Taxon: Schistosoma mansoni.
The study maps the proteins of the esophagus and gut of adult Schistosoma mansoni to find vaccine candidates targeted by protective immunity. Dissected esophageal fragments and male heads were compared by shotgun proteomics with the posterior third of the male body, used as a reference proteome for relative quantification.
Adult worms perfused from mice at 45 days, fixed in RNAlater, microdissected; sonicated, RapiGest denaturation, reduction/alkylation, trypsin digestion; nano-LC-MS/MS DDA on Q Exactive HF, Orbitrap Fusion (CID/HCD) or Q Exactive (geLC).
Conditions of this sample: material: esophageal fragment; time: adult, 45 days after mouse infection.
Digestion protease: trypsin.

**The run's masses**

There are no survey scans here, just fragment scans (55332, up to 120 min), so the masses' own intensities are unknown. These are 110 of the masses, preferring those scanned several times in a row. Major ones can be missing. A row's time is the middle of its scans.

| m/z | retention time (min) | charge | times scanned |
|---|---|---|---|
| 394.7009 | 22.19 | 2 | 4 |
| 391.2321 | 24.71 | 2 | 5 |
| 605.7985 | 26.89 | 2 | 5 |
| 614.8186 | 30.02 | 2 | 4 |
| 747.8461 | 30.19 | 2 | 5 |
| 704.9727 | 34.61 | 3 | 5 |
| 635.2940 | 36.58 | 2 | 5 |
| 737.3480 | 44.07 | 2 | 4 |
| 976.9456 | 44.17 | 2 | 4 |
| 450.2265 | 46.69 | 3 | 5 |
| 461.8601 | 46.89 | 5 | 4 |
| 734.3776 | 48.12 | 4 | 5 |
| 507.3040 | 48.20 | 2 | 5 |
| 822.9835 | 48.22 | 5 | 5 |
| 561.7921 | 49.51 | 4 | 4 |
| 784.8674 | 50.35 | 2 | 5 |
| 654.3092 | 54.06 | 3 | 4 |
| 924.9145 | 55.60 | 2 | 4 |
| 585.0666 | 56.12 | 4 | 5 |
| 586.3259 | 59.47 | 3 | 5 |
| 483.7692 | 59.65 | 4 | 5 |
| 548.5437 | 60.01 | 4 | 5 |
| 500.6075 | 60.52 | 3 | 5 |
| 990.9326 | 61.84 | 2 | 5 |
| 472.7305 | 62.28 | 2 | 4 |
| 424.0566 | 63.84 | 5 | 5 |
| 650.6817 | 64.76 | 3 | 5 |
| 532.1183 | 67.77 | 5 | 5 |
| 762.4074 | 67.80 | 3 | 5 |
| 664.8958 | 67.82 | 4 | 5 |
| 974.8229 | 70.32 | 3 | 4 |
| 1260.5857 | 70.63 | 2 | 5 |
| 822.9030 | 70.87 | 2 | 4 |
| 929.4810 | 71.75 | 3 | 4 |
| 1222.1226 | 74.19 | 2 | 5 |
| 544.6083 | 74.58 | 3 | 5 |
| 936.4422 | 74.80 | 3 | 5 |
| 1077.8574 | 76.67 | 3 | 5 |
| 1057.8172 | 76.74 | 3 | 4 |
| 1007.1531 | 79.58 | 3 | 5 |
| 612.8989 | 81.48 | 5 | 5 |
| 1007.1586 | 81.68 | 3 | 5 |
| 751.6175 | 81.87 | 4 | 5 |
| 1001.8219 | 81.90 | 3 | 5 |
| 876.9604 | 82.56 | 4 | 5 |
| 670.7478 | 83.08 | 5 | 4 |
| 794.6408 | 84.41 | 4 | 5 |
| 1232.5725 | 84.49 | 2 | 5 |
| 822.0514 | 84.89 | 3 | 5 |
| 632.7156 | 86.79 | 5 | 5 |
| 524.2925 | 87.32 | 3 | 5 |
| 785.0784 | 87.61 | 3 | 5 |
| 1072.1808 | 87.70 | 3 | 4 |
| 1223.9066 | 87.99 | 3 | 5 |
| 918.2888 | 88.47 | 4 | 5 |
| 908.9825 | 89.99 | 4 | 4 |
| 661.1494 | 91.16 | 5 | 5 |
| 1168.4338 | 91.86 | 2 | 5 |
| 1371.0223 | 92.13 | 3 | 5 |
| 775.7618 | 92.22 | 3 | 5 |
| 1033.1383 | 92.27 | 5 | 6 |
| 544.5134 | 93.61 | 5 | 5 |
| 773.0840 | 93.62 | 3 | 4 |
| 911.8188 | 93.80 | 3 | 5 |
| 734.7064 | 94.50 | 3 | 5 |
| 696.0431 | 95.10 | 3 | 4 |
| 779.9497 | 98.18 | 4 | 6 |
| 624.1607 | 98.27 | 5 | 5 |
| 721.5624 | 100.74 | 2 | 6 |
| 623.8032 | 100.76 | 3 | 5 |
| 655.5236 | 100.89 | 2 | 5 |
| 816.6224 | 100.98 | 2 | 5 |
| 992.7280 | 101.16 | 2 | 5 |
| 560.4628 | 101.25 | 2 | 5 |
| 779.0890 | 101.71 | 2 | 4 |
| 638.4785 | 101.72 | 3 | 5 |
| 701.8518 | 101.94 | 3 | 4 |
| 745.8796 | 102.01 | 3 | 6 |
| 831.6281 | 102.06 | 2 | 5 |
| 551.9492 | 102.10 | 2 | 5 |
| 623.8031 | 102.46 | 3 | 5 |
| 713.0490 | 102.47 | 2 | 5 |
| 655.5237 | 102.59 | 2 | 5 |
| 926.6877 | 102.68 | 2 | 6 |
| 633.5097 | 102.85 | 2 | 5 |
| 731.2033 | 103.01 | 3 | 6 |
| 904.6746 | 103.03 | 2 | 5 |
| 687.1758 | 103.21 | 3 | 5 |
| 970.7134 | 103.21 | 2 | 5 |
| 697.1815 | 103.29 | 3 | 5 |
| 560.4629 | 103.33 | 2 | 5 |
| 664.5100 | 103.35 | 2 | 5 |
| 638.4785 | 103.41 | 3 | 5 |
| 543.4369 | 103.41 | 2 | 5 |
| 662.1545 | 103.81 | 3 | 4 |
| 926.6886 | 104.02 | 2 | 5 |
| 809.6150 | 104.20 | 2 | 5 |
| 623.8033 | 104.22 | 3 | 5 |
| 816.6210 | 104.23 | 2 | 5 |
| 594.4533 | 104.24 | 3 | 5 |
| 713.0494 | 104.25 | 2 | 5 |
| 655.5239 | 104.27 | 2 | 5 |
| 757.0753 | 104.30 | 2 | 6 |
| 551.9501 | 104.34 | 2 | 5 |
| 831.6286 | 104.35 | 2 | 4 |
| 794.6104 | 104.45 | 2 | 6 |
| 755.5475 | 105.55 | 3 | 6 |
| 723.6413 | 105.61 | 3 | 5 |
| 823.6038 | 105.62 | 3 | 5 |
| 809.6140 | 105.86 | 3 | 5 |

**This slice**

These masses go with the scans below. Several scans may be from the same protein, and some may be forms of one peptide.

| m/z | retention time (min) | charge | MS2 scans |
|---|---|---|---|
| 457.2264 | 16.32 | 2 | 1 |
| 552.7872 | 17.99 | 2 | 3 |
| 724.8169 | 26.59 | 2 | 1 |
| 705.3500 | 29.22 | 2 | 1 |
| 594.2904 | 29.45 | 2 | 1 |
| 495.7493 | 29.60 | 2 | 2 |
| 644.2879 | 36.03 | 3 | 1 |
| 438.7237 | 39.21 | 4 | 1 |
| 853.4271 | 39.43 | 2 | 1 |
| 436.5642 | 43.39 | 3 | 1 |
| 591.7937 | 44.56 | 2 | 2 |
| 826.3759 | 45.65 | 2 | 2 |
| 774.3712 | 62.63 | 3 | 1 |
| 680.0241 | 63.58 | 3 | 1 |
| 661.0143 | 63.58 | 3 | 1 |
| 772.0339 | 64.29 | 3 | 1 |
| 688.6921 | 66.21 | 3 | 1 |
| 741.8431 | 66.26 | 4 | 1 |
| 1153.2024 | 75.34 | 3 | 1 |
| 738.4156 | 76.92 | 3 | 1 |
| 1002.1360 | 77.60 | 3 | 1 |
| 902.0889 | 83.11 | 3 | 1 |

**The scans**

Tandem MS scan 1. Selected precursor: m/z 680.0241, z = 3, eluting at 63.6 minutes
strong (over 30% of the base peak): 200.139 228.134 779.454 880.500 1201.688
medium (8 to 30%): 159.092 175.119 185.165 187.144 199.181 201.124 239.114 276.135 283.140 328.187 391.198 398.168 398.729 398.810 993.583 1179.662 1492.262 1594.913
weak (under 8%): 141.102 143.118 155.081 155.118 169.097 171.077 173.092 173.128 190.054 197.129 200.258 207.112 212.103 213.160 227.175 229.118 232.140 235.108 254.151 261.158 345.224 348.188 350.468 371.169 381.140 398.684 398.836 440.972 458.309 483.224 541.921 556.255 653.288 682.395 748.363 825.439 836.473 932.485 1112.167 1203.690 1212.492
Possible identities:
1. [Carbamidomethyl]-GLYAPGQDWLTPSHLIGR (confidence 0.70)
Interpreted peaks: 141.102 internal-AP-CO | 155.081 internal-PG | 159.092 Imm-W | 169.097 internal-AP | 175.119 y1 | 199.181 internal-LI-CO | 200.139 a2 | 207.112 internal-YA-CO | 227.175 internal-LI | 228.134 b2 | 232.140 y2 | 235.108 internal-YA | 283.140 internal-PGQ | 345.224 y3 | 391.198 b3 | 398.168 internal-PGQD | 458.309 y4 | 682.395 y6 | 779.454 y7 | 880.500 y8 | 993.583 y9 | 1179.662 y10

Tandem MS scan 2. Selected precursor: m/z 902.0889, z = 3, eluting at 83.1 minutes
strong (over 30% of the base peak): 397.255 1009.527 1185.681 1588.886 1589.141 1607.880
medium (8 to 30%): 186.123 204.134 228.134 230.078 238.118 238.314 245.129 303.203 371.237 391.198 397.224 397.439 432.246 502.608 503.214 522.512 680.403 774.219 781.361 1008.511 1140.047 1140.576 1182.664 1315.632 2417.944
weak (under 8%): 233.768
Possible identities:
1. EMGITDAPFTGSLNDFLNDAYEVGK (confidence 0.60)
Interpreted peaks: 186.123 y2-H2O | 204.134 y2 | 303.203 y3 | 432.246 y4 | 1008.511 y9

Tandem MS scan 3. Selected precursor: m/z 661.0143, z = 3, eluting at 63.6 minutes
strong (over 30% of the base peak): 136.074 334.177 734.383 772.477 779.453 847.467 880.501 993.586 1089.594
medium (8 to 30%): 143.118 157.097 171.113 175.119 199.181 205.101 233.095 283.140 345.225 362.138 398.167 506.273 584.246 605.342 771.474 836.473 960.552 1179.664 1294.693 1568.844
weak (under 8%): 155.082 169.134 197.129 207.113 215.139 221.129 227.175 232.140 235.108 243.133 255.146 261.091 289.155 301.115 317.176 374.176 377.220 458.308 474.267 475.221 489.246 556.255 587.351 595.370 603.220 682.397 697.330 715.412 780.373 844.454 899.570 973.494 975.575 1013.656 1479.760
Possible identities:
1. GLYAPGQDWLTPSHLIGR (confidence 0.99)
Interpreted peaks: 136.074 Imm-Y | 143.118 a2 | 155.082 internal-PG | 171.113 b2 | 175.119 y1 | 197.129 internal-LT-H2O | 199.181 internal-LI-CO | 207.113 internal-YA-CO | 215.139 internal-LT | 227.175 internal-LI | 232.140 y2 | 235.108 internal-YA | 283.140 internal-PGQ | 301.115 internal-GQD | 334.177 b3 | 345.225 y3 | 398.167 internal-PGQD | 458.308 y4 | 584.246 internal-PGQDW | 595.370 y5 | 605.342 internal-PSHLIG | 682.397 y6 | 697.330 internal-PGQDWL | 779.453 y7 | 880.501 y8 | 975.575 y9-H2O | 993.586 y9 | 1179.664 y10 | 1294.693 y11 | 1479.760 y13

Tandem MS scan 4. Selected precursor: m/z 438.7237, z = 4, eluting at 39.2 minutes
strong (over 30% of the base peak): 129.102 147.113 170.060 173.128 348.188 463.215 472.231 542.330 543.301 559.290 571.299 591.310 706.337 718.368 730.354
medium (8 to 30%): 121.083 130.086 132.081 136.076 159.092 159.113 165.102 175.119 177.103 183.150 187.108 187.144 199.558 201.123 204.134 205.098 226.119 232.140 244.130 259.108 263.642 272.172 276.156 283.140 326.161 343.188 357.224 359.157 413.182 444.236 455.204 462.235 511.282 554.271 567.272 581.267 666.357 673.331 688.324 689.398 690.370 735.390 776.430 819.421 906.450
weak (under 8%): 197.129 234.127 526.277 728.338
Possible identities:
1. WREVFQSIDKDGSGK (confidence 0.99)
Interpreted peaks: 129.102 y1-H2O | 130.086 y1-NH3 | 147.113 y1 | 159.092 Imm-W | 173.128 internal-SI-CO | 187.108 y2-NH3 | 201.123 internal-SI | 204.134 y2 | 244.130 internal-DK | 326.161 b2-NH3 | 343.188 b2 | 348.188 y4 | 359.157 internal-DKD | 444.236 a3 | 455.204 b3-NH3 | 462.235 internal-VFQS | 463.215 y5 | 472.231 b3 | 543.301 a4 | 554.271 b4-NH3 | 571.299 b4 | 591.310 y6 | 688.324 y7-H2O | 690.370 a5 | 706.337 y7 | 718.368 b5 | 819.421 y8 | 906.450 y9

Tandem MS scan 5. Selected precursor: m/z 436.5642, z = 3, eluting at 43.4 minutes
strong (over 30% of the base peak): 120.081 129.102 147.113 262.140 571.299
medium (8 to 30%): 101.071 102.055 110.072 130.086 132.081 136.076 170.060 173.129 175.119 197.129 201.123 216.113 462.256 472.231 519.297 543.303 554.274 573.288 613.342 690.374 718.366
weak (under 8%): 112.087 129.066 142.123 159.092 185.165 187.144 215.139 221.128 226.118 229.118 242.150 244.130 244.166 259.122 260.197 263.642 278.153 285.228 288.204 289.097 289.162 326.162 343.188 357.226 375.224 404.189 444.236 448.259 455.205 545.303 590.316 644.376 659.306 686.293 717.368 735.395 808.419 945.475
Compared with scan 4, the neutral mass is about 444.19 Da lighter. The peaks in common include scan 4's b2, b3, b4, b5 and y1. Shifted by that mass: that scan's y7 to 262.140 (y2 here), y8 to 375.224 (y3 here), y9 to 462.256 (y4 here).
Possible identities:
1. WREVFQSIDK (confidence 0.99)
Interpreted peaks: 101.071 Imm-Q | 102.055 Imm-E | 112.087 Imm-R-NH3 | 120.081 Imm-F | 129.102 y1-H2O | 130.086 y1-NH3 | 147.113 y1 | 159.092 Imm-W | 173.129 internal-SI-CO | 201.123 internal-SI | 229.118 internal-EV | 244.130 y2-H2O | 262.140 y2 | 326.162 b2-NH3 | 343.188 b2 | 375.224 y3 | 444.236 a3 | 455.205 b3-NH3 | 462.256 y4 | 472.231 b3 | 543.303 a4 | 554.274 b4-NH3 | 571.299 b4 | 573.288 y5-NH3 | 590.316 y5 | 690.374 a5 | 718.366 b5

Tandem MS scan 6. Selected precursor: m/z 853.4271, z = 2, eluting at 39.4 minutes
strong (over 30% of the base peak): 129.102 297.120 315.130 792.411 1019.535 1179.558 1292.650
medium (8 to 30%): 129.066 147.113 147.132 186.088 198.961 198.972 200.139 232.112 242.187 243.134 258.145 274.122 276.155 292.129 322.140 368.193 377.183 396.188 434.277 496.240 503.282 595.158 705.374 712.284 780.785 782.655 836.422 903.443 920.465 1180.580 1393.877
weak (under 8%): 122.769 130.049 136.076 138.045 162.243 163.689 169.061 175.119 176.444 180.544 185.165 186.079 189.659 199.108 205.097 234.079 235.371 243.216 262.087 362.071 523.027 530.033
Possible identities:
1. EGQVLC[Carbamidomethyl]VQSTTNIEK (confidence 0.99)
Interpreted peaks: 129.102 y1-H2O | 147.113 y1 | 169.061 b2-H2O | 186.088 internal-GQ | 243.134 internal-IE | 258.145 y2-H2O | 274.122 internal-LC[Carbamidomethyl] | 276.155 y2 | 297.120 b3-H2O | 315.130 b3 | 396.188 b4-H2O | 503.282 y4 | 705.374 y6 | 792.411 y7 | 903.443 y8-NH3 | 920.465 y8 | 1019.535 y9 | 1179.558 y10 | 1292.650 y11

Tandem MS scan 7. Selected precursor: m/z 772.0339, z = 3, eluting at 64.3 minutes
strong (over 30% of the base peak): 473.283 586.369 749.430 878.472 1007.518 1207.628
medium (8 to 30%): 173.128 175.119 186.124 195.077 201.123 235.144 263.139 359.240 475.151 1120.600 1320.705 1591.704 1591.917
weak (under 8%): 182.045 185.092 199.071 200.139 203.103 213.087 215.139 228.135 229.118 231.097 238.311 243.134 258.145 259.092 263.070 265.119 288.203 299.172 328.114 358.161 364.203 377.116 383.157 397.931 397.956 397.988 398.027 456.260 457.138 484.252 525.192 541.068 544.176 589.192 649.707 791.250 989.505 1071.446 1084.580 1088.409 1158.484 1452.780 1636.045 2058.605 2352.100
Possible identities:
1. ETDM[Oxidation]NSDGKISLEEYLNALR (confidence 0.99)
Interpreted peaks: 173.128 internal-IS-CO | 175.119 y1 | 186.124 internal-GK | 200.139 internal-LN-CO | 201.123 internal-IS | 203.103 a2 | 213.087 b2-H2O | 215.139 internal-LE-CO | 228.135 internal-LN | 231.097 b2 | 243.134 internal-LE | 259.092 internal-EE | 263.070 internal-DM[Oxidation] | 288.203 y2 | 299.172 internal-LNA | 328.114 b3-H2O | 359.240 y3 | 456.260 y4-NH3 | 473.283 y4 | 475.151 b4-H2O | 586.369 y5 | 589.192 b5-H2O | 749.430 y6 | 791.250 b7-H2O | 878.472 y7 | 989.505 y8-H2O | 1007.518 y8 | 1120.600 y9 | 1207.628 y10 | 1320.705 y11

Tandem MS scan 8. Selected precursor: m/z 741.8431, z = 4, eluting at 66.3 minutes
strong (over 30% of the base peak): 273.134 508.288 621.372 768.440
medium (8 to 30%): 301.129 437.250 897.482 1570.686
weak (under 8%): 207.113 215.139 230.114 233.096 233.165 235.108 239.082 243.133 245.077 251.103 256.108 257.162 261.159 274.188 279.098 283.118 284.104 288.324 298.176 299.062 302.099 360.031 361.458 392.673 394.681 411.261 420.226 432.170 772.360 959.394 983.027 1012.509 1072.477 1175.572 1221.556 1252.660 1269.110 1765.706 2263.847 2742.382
Possible identities:
1. NWMTQNDKNKDGELDYDEFLAYVR (confidence 0.90)
Interpreted peaks: 207.113 internal-AY-CO | 215.139 internal-EL-CO | 230.114 internal-TQ | 233.096 internal-MT | 233.165 internal-FL-CO | 235.108 internal-AY | 243.133 internal-EL | 245.077 internal-DE | 251.103 internal-DY-CO | 257.162 y2-NH3 | 261.159 internal-FL | 273.134 a2 | 274.188 y2 | 279.098 internal-DY | 283.118 b2-H2O | 284.104 b2-NH3 | 301.129 b2 | 302.099 internal-DGE | 420.226 y3-NH3 | 432.170 b3 | 437.250 y3 | 508.288 y4 | 621.372 y5 | 768.440 y6 | 897.482 y7 | 1012.509 y8 | 1175.572 y9

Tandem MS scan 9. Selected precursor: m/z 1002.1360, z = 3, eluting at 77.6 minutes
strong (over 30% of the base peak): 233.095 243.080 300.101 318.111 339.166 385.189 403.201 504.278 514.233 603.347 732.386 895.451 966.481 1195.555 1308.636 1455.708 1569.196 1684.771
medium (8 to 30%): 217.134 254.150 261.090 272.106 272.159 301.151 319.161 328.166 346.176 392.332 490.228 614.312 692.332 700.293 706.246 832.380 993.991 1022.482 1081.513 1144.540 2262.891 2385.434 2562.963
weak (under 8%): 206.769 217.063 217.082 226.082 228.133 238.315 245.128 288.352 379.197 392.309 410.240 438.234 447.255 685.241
Possible identities:
1. EMGITDAPFTGSLNDFLNDAYEVGKDGK (confidence 0.99)
Interpreted peaks: 217.082 internal-TD | 217.134 internal-PF-CO | 228.133 internal-LN | 233.095 a2 | 243.080 b2-H2O | 245.128 internal-PF | 254.150 internal-GIT-H2O | 261.090 b2 | 272.159 internal-GIT | 300.101 b3-H2O | 301.151 y3-H2O | 318.111 b3 | 319.161 y3 | 328.166 internal-PFT-H2O | 346.176 internal-PFT | 403.201 internal-MGIT | 447.255 y4 | 490.228 internal-LNDF | 504.278 y5 | 514.233 b5-H2O | 603.347 y6 | 700.293 b7-H2O | 732.386 y7 | 895.451 y8 | 966.481 y9 | 1081.513 y10 | 1195.555 y11 | 1308.636 y12 | 1455.708 y13 | 1684.771 y15

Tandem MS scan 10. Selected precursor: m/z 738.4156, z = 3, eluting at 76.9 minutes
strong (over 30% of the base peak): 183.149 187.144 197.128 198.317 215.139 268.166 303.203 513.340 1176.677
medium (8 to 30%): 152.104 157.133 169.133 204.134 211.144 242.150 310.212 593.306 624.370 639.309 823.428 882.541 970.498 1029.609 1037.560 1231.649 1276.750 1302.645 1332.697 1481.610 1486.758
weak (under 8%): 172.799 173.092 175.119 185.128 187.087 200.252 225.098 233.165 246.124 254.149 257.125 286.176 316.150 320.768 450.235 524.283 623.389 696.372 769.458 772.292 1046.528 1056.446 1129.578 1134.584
Possible identities:
1. LTALDSLSHVFFLQQPIVGK (confidence 0.90)
Interpreted peaks: 152.104 y3++ | 157.133 internal-AL-CO | 173.092 internal-TA | 183.149 internal-PI-CO | 185.128 internal-AL | 187.144 a2 | 197.128 b2-H2O | 204.134 y2 | 211.144 internal-PI | 215.139 b2 | 225.098 internal-SH | 242.150 internal-LQ | 257.125 internal-QQ | 268.166 b3-H2O | 286.176 b3 | 303.203 y3 | 310.212 internal-PIV | 316.150 internal-LDS | 513.340 y5 | 624.370 y6-NH3 | 769.458 y7 | 882.541 y8 | 1029.609 y9 | 1037.560 b10 | 1176.677 y10

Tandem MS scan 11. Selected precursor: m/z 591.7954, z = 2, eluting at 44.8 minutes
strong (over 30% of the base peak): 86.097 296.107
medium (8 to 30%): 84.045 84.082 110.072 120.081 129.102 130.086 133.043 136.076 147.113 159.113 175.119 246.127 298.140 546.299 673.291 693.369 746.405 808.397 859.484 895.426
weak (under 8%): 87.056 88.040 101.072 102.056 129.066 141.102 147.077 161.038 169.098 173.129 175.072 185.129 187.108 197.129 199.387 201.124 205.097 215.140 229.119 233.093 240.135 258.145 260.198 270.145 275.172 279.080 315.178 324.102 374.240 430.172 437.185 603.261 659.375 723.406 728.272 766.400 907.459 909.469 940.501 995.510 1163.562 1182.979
Possible identities:
1. C[Carbamidomethyl]YLSLGDVQK (confidence 0.99)
Interpreted peaks: 84.045 Imm-Q-NH3 | 84.082 Imm-K-NH3 | 86.097 Imm-L/I | 88.040 Imm-D | 101.072 Imm-Q | 129.102 y1-H2O | 130.086 y1-NH3 | 133.043 a1 | 136.076 Imm-Y | 147.113 y1 | 173.129 internal-LS-CO | 201.124 internal-LS | 258.145 y2-NH3 | 275.172 y2 | 296.107 a2 | 324.102 b2 | 374.240 y3 | 437.185 b3 | 659.375 y6 | 746.405 y7 | 859.484 y8
Probably mixed in: SSLSDFGNISR [z=2] - 175.072 b2 | 175.119 y1 | 546.299 y5 | 693.369 y6 | 808.397 y7 | 895.426 y8

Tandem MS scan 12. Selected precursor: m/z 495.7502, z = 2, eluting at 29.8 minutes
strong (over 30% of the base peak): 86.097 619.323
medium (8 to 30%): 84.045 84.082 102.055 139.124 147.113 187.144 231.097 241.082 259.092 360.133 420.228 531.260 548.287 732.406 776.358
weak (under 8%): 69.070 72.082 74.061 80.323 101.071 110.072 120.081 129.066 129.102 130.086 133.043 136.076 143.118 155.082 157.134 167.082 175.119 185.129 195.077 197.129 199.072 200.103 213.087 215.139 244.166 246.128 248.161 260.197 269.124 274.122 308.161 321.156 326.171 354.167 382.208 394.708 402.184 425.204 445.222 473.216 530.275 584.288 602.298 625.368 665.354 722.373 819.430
Possible identities:
1. EEIAQC[Carbamidomethyl]LK (confidence 0.99)
Interpreted peaks: 84.045 Imm-E-H2O | 84.082 Imm-K-NH3 | 86.097 Imm-L/I | 101.071 Imm-Q | 102.055 a1 | 129.102 y1-H2O | 130.086 y1-NH3 | 133.043 Imm-C(cam) | 147.113 y1 | 157.134 internal-IA-CO | 185.129 internal-IA | 200.103 internal-AQ | 231.097 a2 | 241.082 b2-H2O | 246.128 internal-C[Carbamidomethyl]L-CO | 259.092 b2 | 260.197 y2 | 274.122 internal-C[Carbamidomethyl]L | 354.167 b3-H2O | 360.133 internal-AQC[Carbamidomethyl] | 402.184 internal-QC[Carbamidomethyl]L | 420.228 y3 | 425.204 b4-H2O | 473.216 internal-IAQC[Carbamidomethyl] | 530.275 y4-H2O | 531.260 y4-NH3 | 548.287 y4 | 602.298 y5-NH3 | 619.323 y5 | 732.406 y6

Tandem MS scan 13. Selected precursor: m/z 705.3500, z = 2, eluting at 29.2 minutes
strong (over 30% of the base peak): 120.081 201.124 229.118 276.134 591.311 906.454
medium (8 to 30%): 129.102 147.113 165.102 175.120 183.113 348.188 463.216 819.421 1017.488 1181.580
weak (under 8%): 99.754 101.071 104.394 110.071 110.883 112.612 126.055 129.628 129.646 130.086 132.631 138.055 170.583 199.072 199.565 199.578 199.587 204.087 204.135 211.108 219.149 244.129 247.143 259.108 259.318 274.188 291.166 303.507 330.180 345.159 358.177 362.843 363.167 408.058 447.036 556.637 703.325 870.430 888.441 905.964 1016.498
Relative to scan 4, this peptide measures about 342.18 Da lighter. The peaks in common include scan 4's y1, y2, y4, y5, y6, y8 and y9. Shifted by that mass: scan 4's b4 to 229.118 (b2 here).
Possible identities:
1. EVFQSIDKDGSGK (confidence 0.99)
Interpreted peaks: 101.071 Imm-Q | 120.081 Imm-F | 129.102 y1-H2O | 130.086 y1-NH3 | 147.113 y1 | 201.124 a2 | 204.135 y2 | 211.108 b2-H2O | 219.149 internal-VF-CO | 229.118 b2 | 244.129 internal-DK | 247.143 internal-VF | 276.134 internal-FQ | 291.166 y3 | 330.180 y4-H2O | 345.159 y7-NH3++ | 348.188 y4 | 358.177 b3-H2O | 363.167 internal-FQS | 463.216 y5 | 591.311 y6 | 819.421 y8 | 888.441 y9-H2O | 906.454 y9 | 1016.498 y10-H2O | 1017.488 y10-NH3 | 1181.580 y11

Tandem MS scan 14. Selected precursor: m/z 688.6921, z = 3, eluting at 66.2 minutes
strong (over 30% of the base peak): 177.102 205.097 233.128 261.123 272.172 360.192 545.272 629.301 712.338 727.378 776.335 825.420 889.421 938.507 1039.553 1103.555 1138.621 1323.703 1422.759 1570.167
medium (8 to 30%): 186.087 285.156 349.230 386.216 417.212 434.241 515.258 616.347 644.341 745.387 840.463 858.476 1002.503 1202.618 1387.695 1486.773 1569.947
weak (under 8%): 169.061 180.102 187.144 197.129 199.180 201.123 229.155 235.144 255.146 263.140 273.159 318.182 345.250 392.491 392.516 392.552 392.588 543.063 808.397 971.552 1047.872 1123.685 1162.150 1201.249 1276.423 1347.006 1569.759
Possible identities:
1. GFIPYVGQVTIIM[Oxidation]NENPR (confidence 0.99)
Interpreted peaks: 177.102 a2 | 205.097 b2 | 255.146 y2-NH3 | 272.172 y2 | 285.156 internal-VGQ | 318.182 b3 | 360.192 internal-PYV | 386.216 y3 | 417.212 internal-PYVG | 515.258 y4 | 545.272 internal-PYVGQ | 629.301 y5 | 644.341 internal-PYVGQV | 712.338 y6-CH4SO | 776.335 y6 | 825.420 y14++ | 889.421 y7 | 938.507 y8-CH4SO | 1002.503 y8 | 1039.553 y9-CH4SO | 1103.555 y9 | 1138.621 y10-CH4SO | 1202.618 y10 | 1323.703 y12-CH4SO | 1387.695 y12 | 1486.773 y13

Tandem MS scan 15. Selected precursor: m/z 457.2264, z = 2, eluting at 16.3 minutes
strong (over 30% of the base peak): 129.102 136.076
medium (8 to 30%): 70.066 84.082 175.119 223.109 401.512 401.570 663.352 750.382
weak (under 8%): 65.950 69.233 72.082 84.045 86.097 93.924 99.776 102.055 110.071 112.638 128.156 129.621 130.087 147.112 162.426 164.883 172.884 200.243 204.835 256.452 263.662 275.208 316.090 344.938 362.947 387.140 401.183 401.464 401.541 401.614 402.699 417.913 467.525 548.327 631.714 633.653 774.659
Possible identities:
1. YSDC[Carbamidomethyl]IKK (confidence 0.99)
Interpreted peaks: 84.082 Imm-K-NH3 | 86.097 Imm-L/I | 129.102 y1-H2O | 130.087 y1-NH3 | 136.076 Imm-Y | 147.112 y1 | 223.109 a2 | 275.208 y2 | 548.327 y4 | 663.352 y5 | 750.382 y6

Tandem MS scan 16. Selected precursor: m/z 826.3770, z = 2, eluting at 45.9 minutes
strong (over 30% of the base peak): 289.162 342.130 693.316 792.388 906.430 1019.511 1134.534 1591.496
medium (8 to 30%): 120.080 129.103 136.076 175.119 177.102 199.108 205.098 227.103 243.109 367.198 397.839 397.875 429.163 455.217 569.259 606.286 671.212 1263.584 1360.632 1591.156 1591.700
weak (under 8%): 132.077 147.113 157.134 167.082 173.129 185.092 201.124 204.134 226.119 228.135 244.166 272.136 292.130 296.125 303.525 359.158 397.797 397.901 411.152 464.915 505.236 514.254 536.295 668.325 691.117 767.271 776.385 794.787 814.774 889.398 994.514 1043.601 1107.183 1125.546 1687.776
Possible identities:
1. GFSPEDINVSTTDNR (confidence 0.90)
Interpreted peaks: 120.080 Imm-F | 167.082 internal-SP-H2O | 175.119 y1 | 177.102 a2 | 185.092 internal-SP | 199.108 internal-PE-CO | 205.098 b2 | 227.103 internal-PE | 228.135 internal-IN | 272.136 y2-NH3 | 289.162 y2 | 292.130 b3 | 342.130 internal-PED | 429.163 internal-SPED | 455.217 internal-PEDI | 505.236 y4 | 569.259 internal-PEDIN | 606.286 y5 | 668.325 internal-PEDINV | 693.316 y6 | 792.388 y7 | 889.398 y8-NH3 | 906.430 y8 | 1019.511 y9 | 1134.534 y10 | 1263.584 y11 | 1360.632 y12

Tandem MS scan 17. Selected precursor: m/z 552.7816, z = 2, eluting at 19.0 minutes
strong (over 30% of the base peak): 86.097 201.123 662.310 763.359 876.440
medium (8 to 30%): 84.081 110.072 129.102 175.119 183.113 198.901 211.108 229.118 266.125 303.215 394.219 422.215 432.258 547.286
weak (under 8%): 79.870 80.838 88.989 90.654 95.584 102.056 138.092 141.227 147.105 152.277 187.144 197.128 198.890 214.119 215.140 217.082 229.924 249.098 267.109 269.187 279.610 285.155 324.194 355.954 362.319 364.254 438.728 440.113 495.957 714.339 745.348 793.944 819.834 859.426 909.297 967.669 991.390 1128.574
Possible identities:
1. EVLTDDEKR (confidence 0.99)
Interpreted peaks: 84.081 Imm-K-NH3 | 86.097 Imm-L/I | 102.056 a1 | 175.119 y1 | 187.144 internal-LT-CO | 197.128 internal-LT-H2O | 201.123 a2 | 211.108 b2-H2O | 215.140 internal-LT | 217.082 internal-TD | 229.118 b2 | 303.215 y2 | 324.194 b3-H2O | 432.258 y3 | 438.728 y7++ | 547.286 y4 | 662.310 y5 | 745.348 y6-H2O | 763.359 y6 | 859.426 y7-NH3 | 876.440 y7

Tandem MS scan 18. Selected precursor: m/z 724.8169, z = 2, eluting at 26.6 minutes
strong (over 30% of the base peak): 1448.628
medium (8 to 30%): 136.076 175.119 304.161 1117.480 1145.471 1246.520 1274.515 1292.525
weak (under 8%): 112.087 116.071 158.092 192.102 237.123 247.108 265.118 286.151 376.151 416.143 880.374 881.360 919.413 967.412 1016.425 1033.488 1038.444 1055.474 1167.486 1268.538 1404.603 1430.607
Possible identities:
1. THNEETASTSSER (confidence 0.45)
Interpreted peaks: 112.087 Imm-R-NH3 | 158.092 y1-NH3 | 175.119 y1 | 286.151 y2-H2O | 304.161 y2 | 1117.480 a11 | 1145.471 b11 | 1246.520 a12 | 1274.515 b12 | 1448.628 p

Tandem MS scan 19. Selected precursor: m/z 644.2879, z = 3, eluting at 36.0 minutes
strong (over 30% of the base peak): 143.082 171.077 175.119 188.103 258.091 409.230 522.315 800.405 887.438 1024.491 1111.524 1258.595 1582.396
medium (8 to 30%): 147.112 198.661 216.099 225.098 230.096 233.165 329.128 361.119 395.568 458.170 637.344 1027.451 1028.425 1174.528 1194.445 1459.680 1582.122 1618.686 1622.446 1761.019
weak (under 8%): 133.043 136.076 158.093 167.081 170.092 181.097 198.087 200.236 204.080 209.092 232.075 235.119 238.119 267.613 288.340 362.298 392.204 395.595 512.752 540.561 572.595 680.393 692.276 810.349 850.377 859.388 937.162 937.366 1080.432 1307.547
Possible identities:
1. NTPC[Carbamidomethyl]AEFSHSYDIPHR (confidence 0.99)
Interpreted peaks: 133.043 Imm-C(cam) | 136.076 Imm-Y | 158.093 y1-NH3 | 175.119 y1 | 188.103 a2 | 198.087 b2-H2O | 204.080 internal-C[Carbamidomethyl]A-CO | 216.099 b2 | 225.098 internal-SH | 230.096 internal-PC[Carbamidomethyl]-CO | 232.075 internal-C[Carbamidomethyl]A | 235.119 internal-PH | 258.091 internal-PC[Carbamidomethyl] | 329.128 internal-PC[Carbamidomethyl]A | 361.119 internal-C[Carbamidomethyl]AE | 392.204 y3-NH3 | 409.230 y3 | 458.170 internal-PC[Carbamidomethyl]AE | 512.752 y8++ | 522.315 y4 | 572.595 y14+++ | 637.344 y5 | 800.405 y6 | 810.349 b14++ | 887.438 y7 | 1024.491 y8 | 1111.524 y9 | 1258.595 y10

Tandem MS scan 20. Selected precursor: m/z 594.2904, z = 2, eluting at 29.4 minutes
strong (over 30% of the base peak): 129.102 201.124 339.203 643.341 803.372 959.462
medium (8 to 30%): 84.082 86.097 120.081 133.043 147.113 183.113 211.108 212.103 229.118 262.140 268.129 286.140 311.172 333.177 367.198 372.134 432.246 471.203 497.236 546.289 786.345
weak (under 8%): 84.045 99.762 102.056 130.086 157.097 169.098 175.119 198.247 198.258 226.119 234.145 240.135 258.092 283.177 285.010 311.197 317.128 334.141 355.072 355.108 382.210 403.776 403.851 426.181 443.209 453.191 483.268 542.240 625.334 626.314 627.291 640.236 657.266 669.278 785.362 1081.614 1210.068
Possible identities:
1. EVGVC[Carbamidomethyl]PNVADK (confidence 0.99)
Interpreted peaks: 84.045 Imm-E-H2O | 84.082 Imm-K-NH3 | 102.056 a1 | 129.102 y1-H2O | 130.086 y1-NH3 | 133.043 Imm-C(cam) | 147.113 y1 | 157.097 internal-VG | 201.124 a2 | 211.108 b2-H2O | 212.103 internal-PN | 229.118 b2 | 258.092 internal-C[Carbamidomethyl]P | 262.140 y2 | 268.129 b3-H2O | 286.140 b3 | 311.172 internal-PNV | 317.128 internal-GVC[Carbamidomethyl] | 333.177 y3 | 367.198 b4-H2O | 372.134 internal-C[Carbamidomethyl]PN | 382.210 internal-PNVA | 432.246 y4 | 443.209 y8-NH3++ | 471.203 internal-VC[Carbamidomethyl]PN | 497.236 internal-PNVAD | 546.289 y5 | 625.334 y6-H2O | 626.314 y6-NH3 | 643.341 y6 | 785.362 y7-H2O | 786.345 y7-NH3 | 803.372 y7 | 959.462 y9

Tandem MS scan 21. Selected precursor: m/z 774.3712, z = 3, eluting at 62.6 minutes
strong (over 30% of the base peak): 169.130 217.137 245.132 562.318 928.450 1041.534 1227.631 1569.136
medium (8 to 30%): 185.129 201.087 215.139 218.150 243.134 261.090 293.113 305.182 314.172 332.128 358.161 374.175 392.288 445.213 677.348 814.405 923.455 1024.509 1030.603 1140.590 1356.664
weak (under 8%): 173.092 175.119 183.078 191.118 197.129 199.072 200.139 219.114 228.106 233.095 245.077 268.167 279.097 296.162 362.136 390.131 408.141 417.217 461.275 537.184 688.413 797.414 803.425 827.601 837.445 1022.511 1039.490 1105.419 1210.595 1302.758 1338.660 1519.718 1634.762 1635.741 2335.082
Possible identities:
1. LMEAIEDYESVLNHDTGVSAK (confidence 0.99)
Interpreted peaks: 173.092 internal-EA-CO | 183.078 internal-EA-H2O | 185.129 internal-AI | 200.139 y2-H2O | 201.087 internal-EA | 215.139 internal-IE-CO | 217.137 a2 | 218.150 y2 | 233.095 internal-ME-CO | 243.134 internal-IE | 245.077 internal-ED | 245.132 b2 | 261.090 internal-ME | 279.097 internal-DY | 293.113 internal-YE | 296.162 internal-EAI-H2O | 305.182 y3 | 314.172 internal-EAI | 332.128 internal-MEA | 358.161 internal-IED | 374.175 b3 | 390.131 internal-EDY-H2O | 408.141 internal-EDY | 417.217 a4 | 445.213 b4 | 461.275 y5 | 537.184 internal-EDYE | 562.318 y6 | 677.348 y7 | 814.405 y8 | 928.450 y9 | 1024.509 y10-NH3 | 1041.534 y10 | 1140.590 y11 | 1210.595 y12-NH3 | 1227.631 y12 | 1338.660 y13-H2O | 1356.664 y13 | 1634.762 y15

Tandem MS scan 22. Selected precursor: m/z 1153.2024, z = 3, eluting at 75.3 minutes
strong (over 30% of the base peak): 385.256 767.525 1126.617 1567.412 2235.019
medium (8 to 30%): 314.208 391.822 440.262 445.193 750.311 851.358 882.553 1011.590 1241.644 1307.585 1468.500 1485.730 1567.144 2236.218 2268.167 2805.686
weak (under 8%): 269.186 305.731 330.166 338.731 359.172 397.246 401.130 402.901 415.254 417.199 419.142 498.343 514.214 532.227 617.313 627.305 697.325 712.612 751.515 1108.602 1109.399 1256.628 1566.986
Possible identities:
1. SLLTDDSINYTPFNFEDEDDDEDIRIPIR (confidence 0.90)
Interpreted peaks: 314.208 b3 | 330.166 internal-LTD | 359.172 internal-PFN | 385.256 y3 | 397.246 b4-H2O | 415.254 b4 | 419.142 internal-TDDS | 445.193 internal-LTDD | 498.343 y4 | 627.305 b6-H2O | 750.311 internal-PFNFED | 767.525 y6 | 882.553 y7 | 1011.590 y8 | 1108.602 y9-H2O | 1126.617 y9 | 1241.644 y10 | 1485.730 y12 | 2235.019 y18

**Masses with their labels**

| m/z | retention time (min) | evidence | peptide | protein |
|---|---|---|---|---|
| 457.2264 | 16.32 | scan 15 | YSDC[Carbamidomethyl]IKK | Putative DNAj (Hsp40) homolog, subfamily C, member (G4V985) |
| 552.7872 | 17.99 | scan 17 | EVLTDDEKR | Putative DNAj (Hsp40) homolog, subfamily C, member (G4V985) |
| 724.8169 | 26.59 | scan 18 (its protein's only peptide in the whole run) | THNEETASTSSER (only a guess) | Putative voltage-gated potassium channel (A0A3Q0KEE2), if the peptide is right (rests on one peptide) |
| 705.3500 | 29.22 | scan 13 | EVFQSIDKDGSGK | 16 kDa calcium-binding protein (Q07167) |
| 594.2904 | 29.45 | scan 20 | EVGVC[Carbamidomethyl]PNVADK | 16 kDa calcium-binding protein (Q07167) |
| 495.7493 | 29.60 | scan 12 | EEIAQC[Carbamidomethyl]LK | 16 kDa calcium-binding protein (Q07167) |
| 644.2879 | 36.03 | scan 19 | NTPC[Carbamidomethyl]AEFSHSYDIPHR | SHSP domain-containing protein (A0A5K4F2Q3) |
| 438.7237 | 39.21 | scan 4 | WREVFQSIDKDGSGK | 16 kDa calcium-binding protein (Q07167) |
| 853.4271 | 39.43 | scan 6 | EGQVLC[Carbamidomethyl]VQSTTNIEK | Asp_protease domain-containing protein (A0A3Q0KGW5) |
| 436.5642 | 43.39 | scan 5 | WREVFQSIDK | 16 kDa calcium-binding protein (Q07167) |
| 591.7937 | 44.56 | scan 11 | C[Carbamidomethyl]YLSLGDVQK | Putative DNAj (Hsp40) homolog, subfamily C, member (G4V985) |
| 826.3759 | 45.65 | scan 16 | GFSPEDINVSTTDNR | SHSP domain-containing protein (A0A5K4F2Q3) |
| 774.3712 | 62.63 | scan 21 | LMEAIEDYESVLNHDTGVSAK | Putative DNAj (Hsp40) homolog, subfamily C, member (G4V985) |
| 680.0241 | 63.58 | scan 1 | [Carbamidomethyl]-GLYAPGQDWLTPSHLIGR (uncertain) | Signal peptidase complex catalytic subunit SEC11 (G4VN62), if the peptide is right |
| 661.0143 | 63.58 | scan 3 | GLYAPGQDWLTPSHLIGR | Signal peptidase complex catalytic subunit SEC11 (G4VN62) |
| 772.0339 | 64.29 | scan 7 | ETDM[Oxidation]NSDGKISLEEYLNALR | 16 kDa calcium-binding protein (Q07167) |
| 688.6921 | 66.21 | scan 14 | GFIPYVGQVTIIM[Oxidation]NENPR | Signal peptidase complex catalytic subunit SEC11 (G4VN62) |
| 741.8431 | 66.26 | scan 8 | NWMTQNDKNKDGELDYDEFLAYVR | 16 kDa calcium-binding protein (Q07167) |
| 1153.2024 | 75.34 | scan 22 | SLLTDDSINYTPFNFEDEDDDEDIRIPIR | phosphorylase kinase (G4V683) |
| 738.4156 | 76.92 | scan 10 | LTALDSLSHVFFLQQPIVGK | phosphorylase kinase (G4V683) |
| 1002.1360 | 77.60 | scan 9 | EMGITDAPFTGSLNDFLNDAYEVGKDGK | SHSP domain-containing protein (A0A5K4F2Q3) |
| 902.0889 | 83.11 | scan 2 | EMGITDAPFTGSLNDFLNDAYEVGK (uncertain) | SHSP domain-containing protein (A0A5K4F2Q3), if the peptide is right |

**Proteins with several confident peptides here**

- Scans 3 and 14: 2 peptides of Signal peptidase complex catalytic subunit SEC11 (G4VN62). These scans cover residues 126-143 and 146-163 of its 183 residues. Scan 1 may belong here too.
- Scans 4, 5, 7, 8, 12, 13 and 20: 7 peptides of 16 kDa calcium-binding protein (Q07167). These scans cover residues 25-43, 47-66, 78-92 and 116-139 of its 143 residues.
- Scans 9, 16 and 19: 3 peptides of SHSP domain-containing protein (A0A5K4F2Q3). These scans cover residues 112-139, 150-164 and 310-325 of its 350 residues. Scan 2 may belong here too.
- Scans 10 and 22: 2 peptides of phosphorylase kinase (G4V683). These scans cover residues 278-297 and 395-423 of its 426 residues.
- Scans 11, 15, 17 and 21: 4 peptides of Putative DNAj (Hsp40) homolog, subfamily C, member (G4V985). These scans cover residues 114-134, 184-193, 271-277 and 432-440 of its 486 residues.